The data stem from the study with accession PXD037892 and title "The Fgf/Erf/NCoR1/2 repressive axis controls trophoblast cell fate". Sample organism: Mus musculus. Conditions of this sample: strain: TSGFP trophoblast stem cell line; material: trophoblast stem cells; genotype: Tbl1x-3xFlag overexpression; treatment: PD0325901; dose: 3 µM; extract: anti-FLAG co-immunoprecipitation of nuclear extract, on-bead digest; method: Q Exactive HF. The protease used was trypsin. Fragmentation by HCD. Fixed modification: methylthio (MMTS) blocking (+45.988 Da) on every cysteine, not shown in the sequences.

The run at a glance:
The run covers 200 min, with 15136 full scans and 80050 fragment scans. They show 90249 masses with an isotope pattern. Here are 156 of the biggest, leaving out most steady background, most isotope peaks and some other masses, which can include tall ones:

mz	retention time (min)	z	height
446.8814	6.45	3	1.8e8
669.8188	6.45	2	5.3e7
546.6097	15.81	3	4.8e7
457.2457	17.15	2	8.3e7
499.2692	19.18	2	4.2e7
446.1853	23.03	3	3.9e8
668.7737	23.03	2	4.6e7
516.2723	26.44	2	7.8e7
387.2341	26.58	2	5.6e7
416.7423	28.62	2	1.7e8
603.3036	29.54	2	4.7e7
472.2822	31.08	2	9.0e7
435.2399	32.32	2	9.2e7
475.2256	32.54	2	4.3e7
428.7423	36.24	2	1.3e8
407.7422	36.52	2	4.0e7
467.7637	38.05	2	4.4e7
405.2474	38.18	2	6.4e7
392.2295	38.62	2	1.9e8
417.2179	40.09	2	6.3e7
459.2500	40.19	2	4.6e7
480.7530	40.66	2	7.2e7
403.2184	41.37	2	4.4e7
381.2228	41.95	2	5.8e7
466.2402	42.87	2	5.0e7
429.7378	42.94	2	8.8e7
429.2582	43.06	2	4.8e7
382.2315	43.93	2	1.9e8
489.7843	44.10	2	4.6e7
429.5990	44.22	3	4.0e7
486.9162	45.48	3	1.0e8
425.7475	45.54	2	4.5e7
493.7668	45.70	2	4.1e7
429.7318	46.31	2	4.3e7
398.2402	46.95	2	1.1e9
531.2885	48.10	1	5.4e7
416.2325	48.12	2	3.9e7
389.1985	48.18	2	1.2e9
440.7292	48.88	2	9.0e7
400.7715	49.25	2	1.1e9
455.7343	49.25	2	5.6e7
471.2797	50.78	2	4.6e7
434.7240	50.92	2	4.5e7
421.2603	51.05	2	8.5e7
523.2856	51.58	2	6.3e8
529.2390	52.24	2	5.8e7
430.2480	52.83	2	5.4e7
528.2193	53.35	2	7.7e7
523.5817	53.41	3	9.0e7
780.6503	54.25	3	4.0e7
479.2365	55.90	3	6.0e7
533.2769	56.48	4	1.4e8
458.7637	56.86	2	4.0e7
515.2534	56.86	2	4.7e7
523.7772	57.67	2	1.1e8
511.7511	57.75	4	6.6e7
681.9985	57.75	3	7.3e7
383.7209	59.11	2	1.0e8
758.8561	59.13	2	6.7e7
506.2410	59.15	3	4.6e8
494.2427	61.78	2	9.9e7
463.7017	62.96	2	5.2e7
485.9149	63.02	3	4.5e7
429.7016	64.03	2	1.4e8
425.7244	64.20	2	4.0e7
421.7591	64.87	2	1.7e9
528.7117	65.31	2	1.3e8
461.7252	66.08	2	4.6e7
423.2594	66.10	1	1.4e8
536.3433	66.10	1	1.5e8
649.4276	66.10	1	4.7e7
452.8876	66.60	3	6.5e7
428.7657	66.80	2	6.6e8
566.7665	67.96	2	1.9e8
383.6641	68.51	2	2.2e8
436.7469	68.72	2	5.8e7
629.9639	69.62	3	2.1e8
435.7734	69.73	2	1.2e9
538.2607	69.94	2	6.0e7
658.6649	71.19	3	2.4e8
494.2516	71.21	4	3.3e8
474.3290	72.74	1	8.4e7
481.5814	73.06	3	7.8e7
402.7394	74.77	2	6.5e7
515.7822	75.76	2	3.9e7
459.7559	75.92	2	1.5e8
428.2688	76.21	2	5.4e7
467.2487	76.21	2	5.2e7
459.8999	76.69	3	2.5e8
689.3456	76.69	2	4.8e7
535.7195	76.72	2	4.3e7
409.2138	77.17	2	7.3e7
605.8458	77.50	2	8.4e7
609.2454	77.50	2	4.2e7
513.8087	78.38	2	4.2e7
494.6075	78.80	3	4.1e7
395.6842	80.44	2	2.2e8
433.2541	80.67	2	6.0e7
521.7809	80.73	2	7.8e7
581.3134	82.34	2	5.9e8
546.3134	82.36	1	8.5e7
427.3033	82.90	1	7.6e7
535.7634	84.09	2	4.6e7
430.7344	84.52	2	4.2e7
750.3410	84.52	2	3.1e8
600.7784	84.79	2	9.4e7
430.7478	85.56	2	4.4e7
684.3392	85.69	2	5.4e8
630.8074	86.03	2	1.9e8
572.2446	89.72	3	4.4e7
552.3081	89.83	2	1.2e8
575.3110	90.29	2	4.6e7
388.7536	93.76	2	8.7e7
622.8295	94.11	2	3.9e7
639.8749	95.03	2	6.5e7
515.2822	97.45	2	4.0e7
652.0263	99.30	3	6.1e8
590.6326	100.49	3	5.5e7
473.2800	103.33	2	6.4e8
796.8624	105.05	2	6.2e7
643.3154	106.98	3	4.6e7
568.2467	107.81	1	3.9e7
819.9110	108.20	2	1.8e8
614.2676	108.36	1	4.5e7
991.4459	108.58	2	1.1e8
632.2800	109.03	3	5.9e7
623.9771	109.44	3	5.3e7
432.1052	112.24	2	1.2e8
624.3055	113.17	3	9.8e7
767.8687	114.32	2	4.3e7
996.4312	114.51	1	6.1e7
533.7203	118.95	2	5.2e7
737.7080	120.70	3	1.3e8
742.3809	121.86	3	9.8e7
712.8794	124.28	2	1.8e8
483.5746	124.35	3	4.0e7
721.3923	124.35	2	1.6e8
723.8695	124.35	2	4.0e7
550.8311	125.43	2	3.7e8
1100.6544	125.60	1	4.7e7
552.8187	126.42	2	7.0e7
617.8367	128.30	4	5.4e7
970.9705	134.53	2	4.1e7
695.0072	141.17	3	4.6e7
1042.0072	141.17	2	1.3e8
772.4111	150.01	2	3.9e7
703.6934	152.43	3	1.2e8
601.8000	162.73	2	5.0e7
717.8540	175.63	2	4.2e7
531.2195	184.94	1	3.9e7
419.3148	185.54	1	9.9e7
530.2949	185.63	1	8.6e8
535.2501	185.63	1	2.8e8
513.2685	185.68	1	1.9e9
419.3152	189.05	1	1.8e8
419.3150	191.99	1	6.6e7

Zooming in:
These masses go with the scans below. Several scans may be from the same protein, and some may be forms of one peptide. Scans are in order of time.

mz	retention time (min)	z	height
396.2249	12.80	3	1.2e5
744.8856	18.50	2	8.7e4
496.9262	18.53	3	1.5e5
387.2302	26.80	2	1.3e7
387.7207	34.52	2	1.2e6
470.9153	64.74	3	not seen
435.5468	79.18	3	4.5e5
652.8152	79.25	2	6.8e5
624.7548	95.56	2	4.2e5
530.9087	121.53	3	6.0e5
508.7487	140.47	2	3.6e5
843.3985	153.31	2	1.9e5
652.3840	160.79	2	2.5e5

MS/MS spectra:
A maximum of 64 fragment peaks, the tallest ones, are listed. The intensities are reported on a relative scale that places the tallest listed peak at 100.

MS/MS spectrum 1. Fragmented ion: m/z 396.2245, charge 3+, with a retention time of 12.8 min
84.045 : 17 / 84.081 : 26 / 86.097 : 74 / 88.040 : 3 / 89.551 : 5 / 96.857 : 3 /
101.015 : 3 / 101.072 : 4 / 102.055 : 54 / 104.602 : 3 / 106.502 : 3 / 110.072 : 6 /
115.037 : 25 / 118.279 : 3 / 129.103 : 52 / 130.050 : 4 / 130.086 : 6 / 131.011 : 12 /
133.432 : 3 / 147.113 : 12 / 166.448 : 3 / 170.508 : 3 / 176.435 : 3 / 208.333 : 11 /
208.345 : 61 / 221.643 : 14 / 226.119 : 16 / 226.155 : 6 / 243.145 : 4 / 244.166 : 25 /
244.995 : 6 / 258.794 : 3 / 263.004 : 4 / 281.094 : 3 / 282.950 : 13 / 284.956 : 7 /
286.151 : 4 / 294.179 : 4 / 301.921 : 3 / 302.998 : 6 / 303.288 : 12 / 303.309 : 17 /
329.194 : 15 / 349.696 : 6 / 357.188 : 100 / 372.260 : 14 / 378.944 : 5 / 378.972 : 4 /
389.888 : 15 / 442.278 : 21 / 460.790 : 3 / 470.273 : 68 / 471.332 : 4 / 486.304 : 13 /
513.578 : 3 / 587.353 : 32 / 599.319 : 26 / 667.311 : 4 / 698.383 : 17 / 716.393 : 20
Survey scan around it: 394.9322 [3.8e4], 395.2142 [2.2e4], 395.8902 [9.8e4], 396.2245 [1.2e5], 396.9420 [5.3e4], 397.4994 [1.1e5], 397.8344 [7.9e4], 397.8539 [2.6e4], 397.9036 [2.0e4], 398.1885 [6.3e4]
Suggested sequence: REAIETNKPK as its M+1 isotope, near certain
Protein: U3 small nucleolar RNA-associated protein 14 homolog B (Utp14b, Q6EJB6)
Interpreted peaks: y(1)+ (147.113), y(2)+ (244.166), y(3)+ (372.260), y(4)+ (486.304), y(5)+ (587.353), y(5)++ (294.179), y(6)+ (716.393), b(2)+ (286.151), b(3)+ (357.188), b(4)+ (470.273), b(5)+ (599.319), y(1)-H2O+ (129.103), y(1)-NH3+ (130.086), y(2)-H2O+ (226.155), y(6)-H2O+ (698.383), y(6)-H2O++ (349.696), a(3)+ (329.194), a(4)+ (442.278), parent-H2O+++ (389.888), internal NK (243.145), immonium E-H2O (84.045), immonium K-NH3 (84.081), immonium L/I (86.097), immonium E (102.055)

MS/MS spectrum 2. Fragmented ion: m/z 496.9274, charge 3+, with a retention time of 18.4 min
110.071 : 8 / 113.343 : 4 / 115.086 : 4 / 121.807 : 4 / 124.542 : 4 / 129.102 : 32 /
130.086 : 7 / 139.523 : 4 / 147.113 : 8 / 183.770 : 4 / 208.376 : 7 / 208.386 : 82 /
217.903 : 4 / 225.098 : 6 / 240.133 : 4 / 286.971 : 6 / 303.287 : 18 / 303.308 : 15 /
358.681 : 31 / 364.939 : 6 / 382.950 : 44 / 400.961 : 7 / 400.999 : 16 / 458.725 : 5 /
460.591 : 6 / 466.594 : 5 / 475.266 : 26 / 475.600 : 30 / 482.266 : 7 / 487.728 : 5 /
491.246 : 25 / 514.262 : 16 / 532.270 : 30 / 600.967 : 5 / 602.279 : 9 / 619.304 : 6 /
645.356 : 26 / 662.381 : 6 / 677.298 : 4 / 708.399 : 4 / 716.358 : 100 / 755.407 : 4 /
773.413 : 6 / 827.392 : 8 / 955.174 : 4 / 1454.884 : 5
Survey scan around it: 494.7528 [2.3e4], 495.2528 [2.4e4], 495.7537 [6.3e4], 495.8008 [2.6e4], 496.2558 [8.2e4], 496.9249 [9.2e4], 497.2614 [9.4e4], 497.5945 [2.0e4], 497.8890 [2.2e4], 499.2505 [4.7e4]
Suggested sequence: KQTSSLQPQSQEK, near certain
Protein: WASH complex subunit 2 (Washc2, Q6PGL7)
Interpreted peaks: y(1)+ (147.113), y(4)+ (491.246), y(5)+ (619.304), y(6)+ (716.358), y(6)++ (358.681), b(5)+ (532.270), b(6)+ (645.356), b(7)+ (773.413), y(1)-H2O+ (129.102), y(1)-NH3+ (130.086), y(5)-NH3+ (602.279), y(7)-NH3+ (827.392), b(2)-NH3+ (240.133), b(5)-H2O+ (514.262), b(7)-H2O+ (755.407)

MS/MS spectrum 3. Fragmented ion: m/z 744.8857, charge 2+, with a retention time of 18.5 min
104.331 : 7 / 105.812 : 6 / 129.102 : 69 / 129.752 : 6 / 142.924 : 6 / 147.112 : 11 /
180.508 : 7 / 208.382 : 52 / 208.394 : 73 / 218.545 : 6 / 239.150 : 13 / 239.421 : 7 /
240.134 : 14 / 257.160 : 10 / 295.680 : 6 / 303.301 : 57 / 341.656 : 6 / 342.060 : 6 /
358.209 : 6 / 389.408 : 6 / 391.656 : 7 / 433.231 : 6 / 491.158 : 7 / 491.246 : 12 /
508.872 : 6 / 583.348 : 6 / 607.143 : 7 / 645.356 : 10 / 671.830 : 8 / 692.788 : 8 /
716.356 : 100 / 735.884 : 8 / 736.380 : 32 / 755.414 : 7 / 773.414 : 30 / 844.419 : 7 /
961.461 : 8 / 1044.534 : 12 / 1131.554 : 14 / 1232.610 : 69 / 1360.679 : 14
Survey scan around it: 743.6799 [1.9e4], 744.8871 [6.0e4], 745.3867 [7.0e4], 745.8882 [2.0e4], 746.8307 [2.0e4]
Same neutral mass as scan 2, in a different charge state and at about the same time. Recurring here: scan 2's b(6)+, b(7)+, y(1)+, y(4)+ and y(6)+.
Suggested sequence: KQTSSLQPQSQEK, near certain
Protein: WASH complex subunit 2 (Washc2, Q6PGL7)
Interpreted peaks: y(1)+ (147.112), y(4)+ (491.246), y(6)+ (716.356), y(7)+ (844.419), y(9)+ (1044.534), y(10)+ (1131.554), y(11)+ (1232.610), y(12)+ (1360.679), b(2)+ (257.160), b(3)+ (358.209), b(6)+ (645.356), b(7)+ (773.414), b(12)++ (671.830), y(1)-H2O+ (129.102), b(2)-H2O+ (239.150), b(2)-NH3+ (240.134), parent-H2O++ (735.884), parent-NH3++ (736.380)

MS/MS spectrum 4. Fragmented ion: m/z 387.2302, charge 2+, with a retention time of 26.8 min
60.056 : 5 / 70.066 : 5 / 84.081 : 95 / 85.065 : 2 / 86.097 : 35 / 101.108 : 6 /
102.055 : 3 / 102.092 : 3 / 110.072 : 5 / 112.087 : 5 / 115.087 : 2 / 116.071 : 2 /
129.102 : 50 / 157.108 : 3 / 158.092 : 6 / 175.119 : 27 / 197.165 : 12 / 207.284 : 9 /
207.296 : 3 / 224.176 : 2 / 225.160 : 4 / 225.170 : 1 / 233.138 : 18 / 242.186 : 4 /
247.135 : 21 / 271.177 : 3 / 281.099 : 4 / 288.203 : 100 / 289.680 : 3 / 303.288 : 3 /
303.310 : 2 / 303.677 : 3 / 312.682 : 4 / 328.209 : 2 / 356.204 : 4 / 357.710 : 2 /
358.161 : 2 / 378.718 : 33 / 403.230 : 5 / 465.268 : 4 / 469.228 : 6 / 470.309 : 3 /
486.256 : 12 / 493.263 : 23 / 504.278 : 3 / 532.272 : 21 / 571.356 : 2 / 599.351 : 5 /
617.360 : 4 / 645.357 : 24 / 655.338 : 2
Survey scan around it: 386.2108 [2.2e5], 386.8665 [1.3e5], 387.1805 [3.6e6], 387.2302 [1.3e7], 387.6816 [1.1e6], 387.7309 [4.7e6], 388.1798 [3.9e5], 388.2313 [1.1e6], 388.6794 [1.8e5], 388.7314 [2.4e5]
Suggested sequence: IVGTDIR, likely
Protein: E3 ubiquitin-protein ligase RNF123 (Rnf123, Q5XPI3), if the peptide is right
Interpreted peaks: y(1)+ (175.119), y(2)+ (288.203), y(3)+ (403.230), y(4)+ (504.278), b(5)+ (486.256), y(1)-H2O+ (157.108), y(1)-NH3+ (158.092), y(2)-NH3+ (271.177), a(3)+ (242.186), parent-NH3++ (378.718), immonium L/I (86.097), immonium R-NH3 (112.087)

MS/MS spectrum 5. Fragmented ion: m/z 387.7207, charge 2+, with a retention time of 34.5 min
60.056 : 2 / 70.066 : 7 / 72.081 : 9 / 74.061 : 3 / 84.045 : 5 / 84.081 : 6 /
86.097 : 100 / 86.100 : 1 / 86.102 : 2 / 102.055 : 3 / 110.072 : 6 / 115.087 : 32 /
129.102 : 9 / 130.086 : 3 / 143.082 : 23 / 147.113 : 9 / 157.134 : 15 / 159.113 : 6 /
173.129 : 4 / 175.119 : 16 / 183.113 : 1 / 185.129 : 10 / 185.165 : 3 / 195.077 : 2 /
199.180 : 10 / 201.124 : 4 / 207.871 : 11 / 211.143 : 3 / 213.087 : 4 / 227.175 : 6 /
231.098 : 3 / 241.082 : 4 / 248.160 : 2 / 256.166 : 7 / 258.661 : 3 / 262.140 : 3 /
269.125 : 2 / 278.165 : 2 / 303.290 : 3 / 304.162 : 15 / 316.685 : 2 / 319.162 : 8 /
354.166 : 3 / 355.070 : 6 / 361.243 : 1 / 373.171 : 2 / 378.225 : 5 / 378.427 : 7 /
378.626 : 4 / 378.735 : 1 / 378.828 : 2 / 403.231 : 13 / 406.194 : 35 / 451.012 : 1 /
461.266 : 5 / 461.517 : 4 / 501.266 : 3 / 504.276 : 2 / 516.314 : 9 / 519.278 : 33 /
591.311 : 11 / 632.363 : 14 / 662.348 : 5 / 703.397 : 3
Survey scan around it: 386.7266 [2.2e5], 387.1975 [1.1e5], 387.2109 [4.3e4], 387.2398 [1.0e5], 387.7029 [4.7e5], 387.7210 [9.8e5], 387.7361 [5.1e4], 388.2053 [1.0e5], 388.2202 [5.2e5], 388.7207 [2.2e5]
Suggested sequence: AASPSITK, toss-up; ALLDNTK, long shot
The fragments do not clearly separate these candidates.
Protein: Mucin 16 (Muc16, A0A140LJ72), if the peptide is right
Interpreted peaks (best match): y(1)+ (147.113), y(2)+ (248.160), y(3)+ (361.243), y(6)+ (632.363), y(6)++ (316.685), y(7)+ (703.397), b(2)+ (143.082), y(1)-H2O+ (129.102), y(1)-NH3+ (130.086), a(2)+ (115.087), immonium P (70.066), immonium T (74.061), immonium K-NH3 (84.081), immonium L/I (86.097)

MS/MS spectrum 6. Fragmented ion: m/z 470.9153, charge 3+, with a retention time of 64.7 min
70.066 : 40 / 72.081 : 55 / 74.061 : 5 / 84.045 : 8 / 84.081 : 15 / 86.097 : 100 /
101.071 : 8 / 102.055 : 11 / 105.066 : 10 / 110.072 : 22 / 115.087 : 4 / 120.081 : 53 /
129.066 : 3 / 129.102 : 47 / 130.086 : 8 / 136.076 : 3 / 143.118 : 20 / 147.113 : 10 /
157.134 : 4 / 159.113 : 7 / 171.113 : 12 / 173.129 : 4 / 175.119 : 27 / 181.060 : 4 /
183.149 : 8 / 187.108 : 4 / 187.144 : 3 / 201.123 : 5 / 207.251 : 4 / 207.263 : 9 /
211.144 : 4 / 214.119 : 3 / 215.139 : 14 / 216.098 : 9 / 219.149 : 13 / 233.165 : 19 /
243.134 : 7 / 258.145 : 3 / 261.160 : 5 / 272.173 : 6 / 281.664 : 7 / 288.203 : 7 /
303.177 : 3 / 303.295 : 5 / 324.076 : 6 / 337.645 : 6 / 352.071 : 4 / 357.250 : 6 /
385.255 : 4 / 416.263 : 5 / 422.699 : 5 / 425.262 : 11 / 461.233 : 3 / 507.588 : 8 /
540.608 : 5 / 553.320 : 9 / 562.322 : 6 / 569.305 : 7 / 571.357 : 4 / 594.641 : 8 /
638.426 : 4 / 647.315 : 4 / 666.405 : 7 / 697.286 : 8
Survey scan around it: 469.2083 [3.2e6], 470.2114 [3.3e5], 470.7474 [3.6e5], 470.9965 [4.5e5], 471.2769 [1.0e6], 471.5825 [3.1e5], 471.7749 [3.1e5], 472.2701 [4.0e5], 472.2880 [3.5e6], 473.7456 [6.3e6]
Suggested sequence: VSSEENVLHIQR, near certain
Protein: U3 small nucleolar RNA-associated protein 14 homolog B (Utp14b, Q6EJB6)
Interpreted peaks: y(1)+ (175.119), y(2)+ (303.177), y(3)+ (416.263), y(4)+ (553.320), y(5)+ (666.405), y(9)++ (569.305), b(2)+ (187.108), a(2)+ (159.113), immonium V (72.081), immonium E-H2O (84.045), immonium L/I (86.097), immonium Q (101.071), immonium E (102.055), immonium H (110.072)

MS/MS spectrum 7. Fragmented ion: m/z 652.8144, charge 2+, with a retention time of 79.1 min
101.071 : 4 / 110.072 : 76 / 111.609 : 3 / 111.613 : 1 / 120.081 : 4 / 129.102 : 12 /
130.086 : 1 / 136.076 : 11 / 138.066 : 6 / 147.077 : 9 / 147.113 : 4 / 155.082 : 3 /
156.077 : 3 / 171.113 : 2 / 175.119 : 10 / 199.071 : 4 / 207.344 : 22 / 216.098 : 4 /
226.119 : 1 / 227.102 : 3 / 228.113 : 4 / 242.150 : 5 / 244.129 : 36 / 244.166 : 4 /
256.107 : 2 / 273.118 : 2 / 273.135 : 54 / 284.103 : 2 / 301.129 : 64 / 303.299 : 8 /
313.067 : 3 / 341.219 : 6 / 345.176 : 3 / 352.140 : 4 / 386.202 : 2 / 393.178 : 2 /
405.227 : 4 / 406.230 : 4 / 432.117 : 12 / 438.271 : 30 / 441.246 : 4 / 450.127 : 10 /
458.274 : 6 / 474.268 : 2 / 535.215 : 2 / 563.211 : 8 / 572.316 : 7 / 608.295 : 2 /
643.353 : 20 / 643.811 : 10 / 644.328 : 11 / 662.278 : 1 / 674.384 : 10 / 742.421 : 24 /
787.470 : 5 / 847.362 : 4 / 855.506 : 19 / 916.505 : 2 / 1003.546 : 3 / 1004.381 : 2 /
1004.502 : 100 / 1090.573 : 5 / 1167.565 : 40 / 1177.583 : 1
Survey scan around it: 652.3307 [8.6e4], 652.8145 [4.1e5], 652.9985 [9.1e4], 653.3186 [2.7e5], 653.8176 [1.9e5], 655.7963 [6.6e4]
Suggested sequence: HYCIVANPVSR, near certain
Protein: Major vault protein (Mvp, Q9EQK5)
Interpreted peaks: y(1)+ (175.119), y(4)+ (458.274), y(5)+ (572.316), y(6)+ (643.353), y(7)+ (742.421), y(8)+ (855.506), y(9)+ (1004.502), y(10)+ (1167.565), b(2)+ (301.129), b(3)+ (450.127), b(4)+ (563.211), b(5)+ (662.278), b(7)+ (847.362), y(4)-NH3+ (441.246), b(3)-H2O+ (432.117), a(2)+ (273.135), a(4)+ (535.215), parent-H2O++ (643.811), internal VA (171.113), internal YC (313.067), immonium H (110.072), immonium Y (136.076)

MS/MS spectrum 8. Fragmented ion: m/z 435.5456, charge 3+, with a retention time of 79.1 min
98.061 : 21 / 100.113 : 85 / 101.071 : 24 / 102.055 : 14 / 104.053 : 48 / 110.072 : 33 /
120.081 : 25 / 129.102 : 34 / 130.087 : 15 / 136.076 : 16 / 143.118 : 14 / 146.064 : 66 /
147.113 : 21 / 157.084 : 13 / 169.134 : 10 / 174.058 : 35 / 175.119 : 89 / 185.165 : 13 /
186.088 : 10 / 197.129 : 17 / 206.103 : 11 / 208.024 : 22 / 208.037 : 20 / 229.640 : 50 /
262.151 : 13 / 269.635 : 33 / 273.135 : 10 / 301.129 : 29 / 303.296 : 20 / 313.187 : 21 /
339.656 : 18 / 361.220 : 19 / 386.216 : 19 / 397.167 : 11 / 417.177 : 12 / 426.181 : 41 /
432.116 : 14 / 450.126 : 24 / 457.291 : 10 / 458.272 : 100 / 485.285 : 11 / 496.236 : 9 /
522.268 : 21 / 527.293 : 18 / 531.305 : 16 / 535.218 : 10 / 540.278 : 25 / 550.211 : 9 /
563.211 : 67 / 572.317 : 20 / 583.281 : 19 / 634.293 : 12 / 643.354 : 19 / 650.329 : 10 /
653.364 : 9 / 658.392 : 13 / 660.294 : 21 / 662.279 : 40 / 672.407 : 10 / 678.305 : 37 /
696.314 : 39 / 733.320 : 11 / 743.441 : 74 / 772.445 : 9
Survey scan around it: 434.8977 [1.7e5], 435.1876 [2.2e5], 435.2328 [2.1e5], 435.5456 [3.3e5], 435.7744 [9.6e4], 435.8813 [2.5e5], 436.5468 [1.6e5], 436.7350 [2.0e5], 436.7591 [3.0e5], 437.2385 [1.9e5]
The same neutral mass as scan 7, at another charge and at about the same time. The peaks in common include that scan's b(2)+, b(3)+, b(4)+, b(5)+, y(1)+, y(4)+, y(5)+ and y(6)+.
Suggested sequence: HYCIVANPVSR, near certain
Protein: Major vault protein (Mvp, Q9EQK5)
Interpreted peaks: y(1)+ (175.119), y(2)+ (262.151), y(3)+ (361.220), y(4)+ (458.272), y(4)++ (229.640), y(5)+ (572.317), y(6)+ (643.354), b(2)+ (301.129), b(3)+ (450.126), b(4)+ (563.211), b(5)+ (662.279), b(6)+ (733.320), b(3)-H2O+ (432.116), a(2)+ (273.135), a(4)+ (535.218), immonium H (110.072), immonium Y (136.076)

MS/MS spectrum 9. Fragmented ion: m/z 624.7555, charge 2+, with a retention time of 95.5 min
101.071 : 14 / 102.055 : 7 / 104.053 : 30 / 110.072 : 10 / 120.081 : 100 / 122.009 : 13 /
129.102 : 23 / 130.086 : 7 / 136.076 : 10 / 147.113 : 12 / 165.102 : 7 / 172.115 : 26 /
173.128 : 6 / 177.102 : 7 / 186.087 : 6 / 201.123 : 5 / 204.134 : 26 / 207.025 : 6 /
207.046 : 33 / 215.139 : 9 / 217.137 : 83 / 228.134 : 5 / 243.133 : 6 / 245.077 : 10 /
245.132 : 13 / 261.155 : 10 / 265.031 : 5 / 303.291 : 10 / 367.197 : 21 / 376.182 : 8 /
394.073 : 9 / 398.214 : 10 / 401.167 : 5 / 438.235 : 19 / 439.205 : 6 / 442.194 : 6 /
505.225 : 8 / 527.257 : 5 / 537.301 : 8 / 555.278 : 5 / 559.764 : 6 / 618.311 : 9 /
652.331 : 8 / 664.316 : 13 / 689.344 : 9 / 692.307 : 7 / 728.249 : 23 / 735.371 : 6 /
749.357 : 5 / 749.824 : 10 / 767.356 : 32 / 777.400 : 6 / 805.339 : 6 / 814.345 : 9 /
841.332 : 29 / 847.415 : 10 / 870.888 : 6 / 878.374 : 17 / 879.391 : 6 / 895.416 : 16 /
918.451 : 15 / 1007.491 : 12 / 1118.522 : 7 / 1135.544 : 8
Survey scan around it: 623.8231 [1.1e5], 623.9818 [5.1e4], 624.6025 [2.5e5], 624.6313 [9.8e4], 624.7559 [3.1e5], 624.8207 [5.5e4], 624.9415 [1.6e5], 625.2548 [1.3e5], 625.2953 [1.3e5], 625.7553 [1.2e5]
Suggested sequence: CGFQDDVAYGK, near certain
Protein: Unconventional myosin-Id (Myo1d, Q5SYD0)
Interpreted peaks: y(1)+ (147.113), y(2)+ (204.134), y(3)+ (367.197), y(4)+ (438.235), y(5)+ (537.301), y(6)+ (652.331), y(7)+ (767.356), y(8)+ (895.416), b(2)+ (207.025), y(1)-H2O+ (129.102), y(1)-NH3+ (130.086), y(8)-H2O++ (439.205), a(1)+ (122.009), internal DDVA (401.167), immonium Q (101.071), immonium F (120.081), immonium Y (136.076)

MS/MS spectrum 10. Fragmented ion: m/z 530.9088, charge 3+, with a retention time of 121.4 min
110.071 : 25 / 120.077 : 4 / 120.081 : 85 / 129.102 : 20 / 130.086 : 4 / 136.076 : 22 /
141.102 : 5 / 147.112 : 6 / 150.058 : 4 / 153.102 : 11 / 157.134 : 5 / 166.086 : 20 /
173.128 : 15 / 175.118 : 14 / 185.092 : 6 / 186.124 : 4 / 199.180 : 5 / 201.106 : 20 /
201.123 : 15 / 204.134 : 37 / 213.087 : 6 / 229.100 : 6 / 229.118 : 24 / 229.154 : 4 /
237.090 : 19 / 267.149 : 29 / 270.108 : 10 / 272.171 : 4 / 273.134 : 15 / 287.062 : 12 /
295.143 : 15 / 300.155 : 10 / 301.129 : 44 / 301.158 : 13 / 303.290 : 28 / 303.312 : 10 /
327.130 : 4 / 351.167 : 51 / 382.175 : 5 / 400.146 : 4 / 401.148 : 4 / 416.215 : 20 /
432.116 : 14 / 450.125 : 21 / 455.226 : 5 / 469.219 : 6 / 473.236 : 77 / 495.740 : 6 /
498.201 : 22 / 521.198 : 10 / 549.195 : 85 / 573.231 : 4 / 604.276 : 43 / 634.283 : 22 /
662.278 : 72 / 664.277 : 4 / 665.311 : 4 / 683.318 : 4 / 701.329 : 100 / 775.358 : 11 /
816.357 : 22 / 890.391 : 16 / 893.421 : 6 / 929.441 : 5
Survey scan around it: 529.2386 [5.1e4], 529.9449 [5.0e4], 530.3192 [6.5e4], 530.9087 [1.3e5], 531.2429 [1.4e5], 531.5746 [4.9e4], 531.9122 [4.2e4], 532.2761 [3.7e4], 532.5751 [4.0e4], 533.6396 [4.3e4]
Suggested sequence: HYCVILDPMGPDGK, near certain
Protein: Major vault protein (Mvp, Q9EQK5)
Interpreted peaks: y(1)+ (147.112), y(2)+ (204.134), y(4)+ (416.215), y(5)+ (473.236), y(6)+ (604.276), y(7)+ (701.329), y(7)++ (351.167), y(8)+ (816.357), y(9)+ (929.441), b(2)+ (301.129), b(3)+ (450.125), b(4)+ (549.195), b(5)+ (662.278), b(6)+ (775.358), b(7)+ (890.391), y(1)-H2O+ (129.102), y(1)-NH3+ (130.086), y(2)-H2O+ (186.124), y(5)-H2O+ (455.226), y(7)-H2O+ (683.318), b(3)-H2O+ (432.116), a(2)+ (273.134), a(4)+ (521.198), a(5)+ (634.283), internal DP-CO (185.092), internal PM-CO (201.106), internal LD-CO (201.123), internal DP (213.087), internal PM (229.100), internal LD (229.118), internal GPD (270.108), internal GPDG (327.130), internal DPMG (401.148), internal PMGPD (498.201), immonium H (110.071), immonium Y (136.076)

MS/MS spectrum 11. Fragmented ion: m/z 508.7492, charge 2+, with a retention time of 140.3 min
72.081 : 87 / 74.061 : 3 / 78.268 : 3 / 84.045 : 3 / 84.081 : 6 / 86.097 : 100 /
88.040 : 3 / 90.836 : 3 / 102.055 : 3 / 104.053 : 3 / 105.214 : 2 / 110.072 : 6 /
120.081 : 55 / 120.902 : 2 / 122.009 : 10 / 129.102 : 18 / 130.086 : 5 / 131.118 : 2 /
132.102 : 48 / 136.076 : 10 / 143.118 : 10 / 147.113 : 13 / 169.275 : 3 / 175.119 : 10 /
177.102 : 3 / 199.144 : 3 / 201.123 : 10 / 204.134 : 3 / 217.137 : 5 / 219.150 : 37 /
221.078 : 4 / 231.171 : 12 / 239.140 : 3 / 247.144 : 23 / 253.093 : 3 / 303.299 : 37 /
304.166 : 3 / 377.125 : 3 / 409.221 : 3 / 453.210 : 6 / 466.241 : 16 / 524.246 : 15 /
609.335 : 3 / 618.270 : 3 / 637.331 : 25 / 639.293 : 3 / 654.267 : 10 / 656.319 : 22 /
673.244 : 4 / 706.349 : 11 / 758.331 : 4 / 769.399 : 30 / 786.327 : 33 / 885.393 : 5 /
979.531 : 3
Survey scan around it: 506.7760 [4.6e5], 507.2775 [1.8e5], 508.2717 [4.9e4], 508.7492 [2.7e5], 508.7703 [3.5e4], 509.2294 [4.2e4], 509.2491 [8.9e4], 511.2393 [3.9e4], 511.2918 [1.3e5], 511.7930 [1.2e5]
Suggested sequence: SLHDALCVL, toss-up; SIHDALCVI, toss-up; SLHDALCVI, long shot
I/L variants: identical fragment masses.
Protein: T-complex protein 1 subunit beta (Cct2, P80314) (or a close relative)
Interpreted peaks (best match): y(1)+ (132.102), y(2)+ (231.171), b(2)+ (201.123), b(4)+ (453.210), b(5)+ (524.246), b(6)+ (637.331), b(7)+ (786.327), b(8)+ (885.393), a(6)+ (609.335), a(7)+ (758.331), internal HD (253.093), immonium V (72.081), immonium L/I (86.097), immonium D (88.040), immonium H (110.072)

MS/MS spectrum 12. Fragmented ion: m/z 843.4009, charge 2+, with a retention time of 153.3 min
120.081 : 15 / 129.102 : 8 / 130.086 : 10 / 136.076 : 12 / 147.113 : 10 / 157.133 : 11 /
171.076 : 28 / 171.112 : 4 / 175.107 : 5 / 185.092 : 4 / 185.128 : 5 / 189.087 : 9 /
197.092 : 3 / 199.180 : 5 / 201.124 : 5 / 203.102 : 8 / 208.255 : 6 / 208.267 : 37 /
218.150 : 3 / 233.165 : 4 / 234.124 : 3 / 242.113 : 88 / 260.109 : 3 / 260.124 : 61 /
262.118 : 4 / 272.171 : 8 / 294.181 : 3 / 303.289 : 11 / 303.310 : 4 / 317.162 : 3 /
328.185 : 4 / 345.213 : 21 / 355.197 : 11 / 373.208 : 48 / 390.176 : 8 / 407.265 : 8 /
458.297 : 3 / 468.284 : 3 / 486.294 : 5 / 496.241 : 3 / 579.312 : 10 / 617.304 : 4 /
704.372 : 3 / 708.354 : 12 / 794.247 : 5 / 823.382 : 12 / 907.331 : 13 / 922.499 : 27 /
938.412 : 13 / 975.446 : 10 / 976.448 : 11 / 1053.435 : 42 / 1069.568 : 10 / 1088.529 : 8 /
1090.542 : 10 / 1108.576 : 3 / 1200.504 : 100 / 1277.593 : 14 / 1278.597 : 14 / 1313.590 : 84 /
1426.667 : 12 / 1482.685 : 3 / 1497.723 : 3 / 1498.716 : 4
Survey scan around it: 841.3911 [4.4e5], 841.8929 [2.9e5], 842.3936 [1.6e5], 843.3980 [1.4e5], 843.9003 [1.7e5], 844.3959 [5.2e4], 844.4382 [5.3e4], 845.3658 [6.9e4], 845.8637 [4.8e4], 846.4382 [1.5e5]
Suggested sequence: STAIIFDDDEGDLFK, near certain
Protein: WASH complex subunit 2 (Washc2, Q6PGL7)
Interpreted peaks: y(1)+ (147.113), y(2)+ (294.181), y(3)+ (407.265), y(5)+ (579.312), y(6)+ (708.354), y(7)+ (823.382), y(8)+ (938.412), y(9)+ (1053.435), y(10)+ (1200.504), y(11)+ (1313.590), y(12)+ (1426.667), b(2)+ (189.087), b(3)+ (260.124), b(4)+ (373.208), b(5)+ (486.294), y(1)-H2O+ (129.102), y(1)-NH3+ (130.086), b(2)-H2O+ (171.076), b(3)-H2O+ (242.113), b(4)-H2O+ (355.197), b(5)-H2O+ (468.284), a(4)+ (345.213), a(5)+ (458.297), internal AI-CO (157.133), internal AI (185.128), immonium F (120.081)

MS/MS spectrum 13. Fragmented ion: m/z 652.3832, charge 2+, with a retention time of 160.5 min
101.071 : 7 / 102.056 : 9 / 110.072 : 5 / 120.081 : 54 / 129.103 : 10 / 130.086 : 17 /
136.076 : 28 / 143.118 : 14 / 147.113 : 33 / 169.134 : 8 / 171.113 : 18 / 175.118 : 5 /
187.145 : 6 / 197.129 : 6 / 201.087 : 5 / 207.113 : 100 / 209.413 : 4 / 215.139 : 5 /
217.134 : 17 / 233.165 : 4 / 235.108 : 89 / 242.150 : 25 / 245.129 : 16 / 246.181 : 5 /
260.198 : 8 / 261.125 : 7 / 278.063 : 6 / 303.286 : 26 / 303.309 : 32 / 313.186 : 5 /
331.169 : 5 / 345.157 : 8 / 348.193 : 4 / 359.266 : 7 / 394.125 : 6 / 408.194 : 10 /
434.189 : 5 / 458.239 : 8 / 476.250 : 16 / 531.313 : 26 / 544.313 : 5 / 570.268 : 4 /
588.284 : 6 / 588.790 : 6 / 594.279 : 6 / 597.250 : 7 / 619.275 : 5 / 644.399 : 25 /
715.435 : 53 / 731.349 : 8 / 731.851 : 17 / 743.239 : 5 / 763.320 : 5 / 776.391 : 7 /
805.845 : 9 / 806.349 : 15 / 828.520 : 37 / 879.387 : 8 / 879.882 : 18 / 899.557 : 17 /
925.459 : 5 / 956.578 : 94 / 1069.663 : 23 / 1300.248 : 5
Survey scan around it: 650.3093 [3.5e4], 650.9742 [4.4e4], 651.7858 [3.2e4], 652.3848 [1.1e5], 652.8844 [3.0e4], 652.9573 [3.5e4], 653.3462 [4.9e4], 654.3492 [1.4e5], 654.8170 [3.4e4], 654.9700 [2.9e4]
Suggested sequence: SFIGAIAIGDLVK, near certain
Protein: T-complex protein 1 subunit beta (Cct2, P80314)
Interpreted peaks: y(1)+ (147.113), y(2)+ (246.181), y(3)+ (359.266), y(5)+ (531.313), y(6)+ (644.399), y(7)+ (715.435), y(8)+ (828.520), y(9)+ (899.557), y(10)+ (956.578), y(11)+ (1069.663), b(2)+ (235.108), b(3)+ (348.193), b(5)+ (476.250), y(1)-H2O+ (129.103), y(1)-NH3+ (130.086), b(5)-H2O+ (458.239), a(2)+ (207.113), internal IG-CO (143.118), internal IG (171.113), internal IGA (242.150), internal GAIA (313.186), immonium F (120.081)

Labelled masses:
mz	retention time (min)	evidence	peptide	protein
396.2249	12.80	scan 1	REAIETNKPK as its M+1 isotope	Utp14b
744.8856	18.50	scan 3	KQTSSLQPQSQEK	Washc2
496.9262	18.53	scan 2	KQTSSLQPQSQEK	Washc2
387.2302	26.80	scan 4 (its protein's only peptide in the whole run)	IVGTDIR (uncertain)	Rnf123, if the peptide is right (rests on one peptide)
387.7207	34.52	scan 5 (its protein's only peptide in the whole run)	AASPSITK (uncertain)	Muc16, if the peptide is right (rests on one peptide)
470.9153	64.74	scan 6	VSSEENVLHIQR	Utp14b
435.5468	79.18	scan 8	HYCIVANPVSR	Mvp
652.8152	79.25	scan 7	HYCIVANPVSR	Mvp
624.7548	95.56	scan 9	CGFQDDVAYGK	Myo1d
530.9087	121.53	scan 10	HYCVILDPMGPDGK	Mvp
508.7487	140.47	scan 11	SLHDALCVL (I or L uncertain)	Cct2 (or a close relative)
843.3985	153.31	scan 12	STAIIFDDDEGDLFK	Washc2
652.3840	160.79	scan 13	SFIGAIAIGDLVK	Cct2

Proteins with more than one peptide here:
- Scans 1 and 6: 2 peptides of U3 small nucleolar RNA-associated protein 14 homolog B (Utp14b, Q6EJB6). These scans cover residues 464-475 and 597-606 of its 756 residues.
- Scans 2, 3 and 12: 2 peptides of WASH complex subunit 2 (Washc2, Q6PGL7). These scans cover residues 472-486 and 584-596 of its 1334 residues.
- Scans 7, 8 and 10: 2 peptides of Major vault protein (Mvp, Q9EQK5). These scans cover residues 57-67 and 280-293 of its 861 residues.
- Scans 11 and 13: 2 peptides of T-complex protein 1 subunit beta (Cct2, P80314). These scans cover residues 28-40 and 389-397 of its 535 residues. 1 of the peptides could also come from a close relative.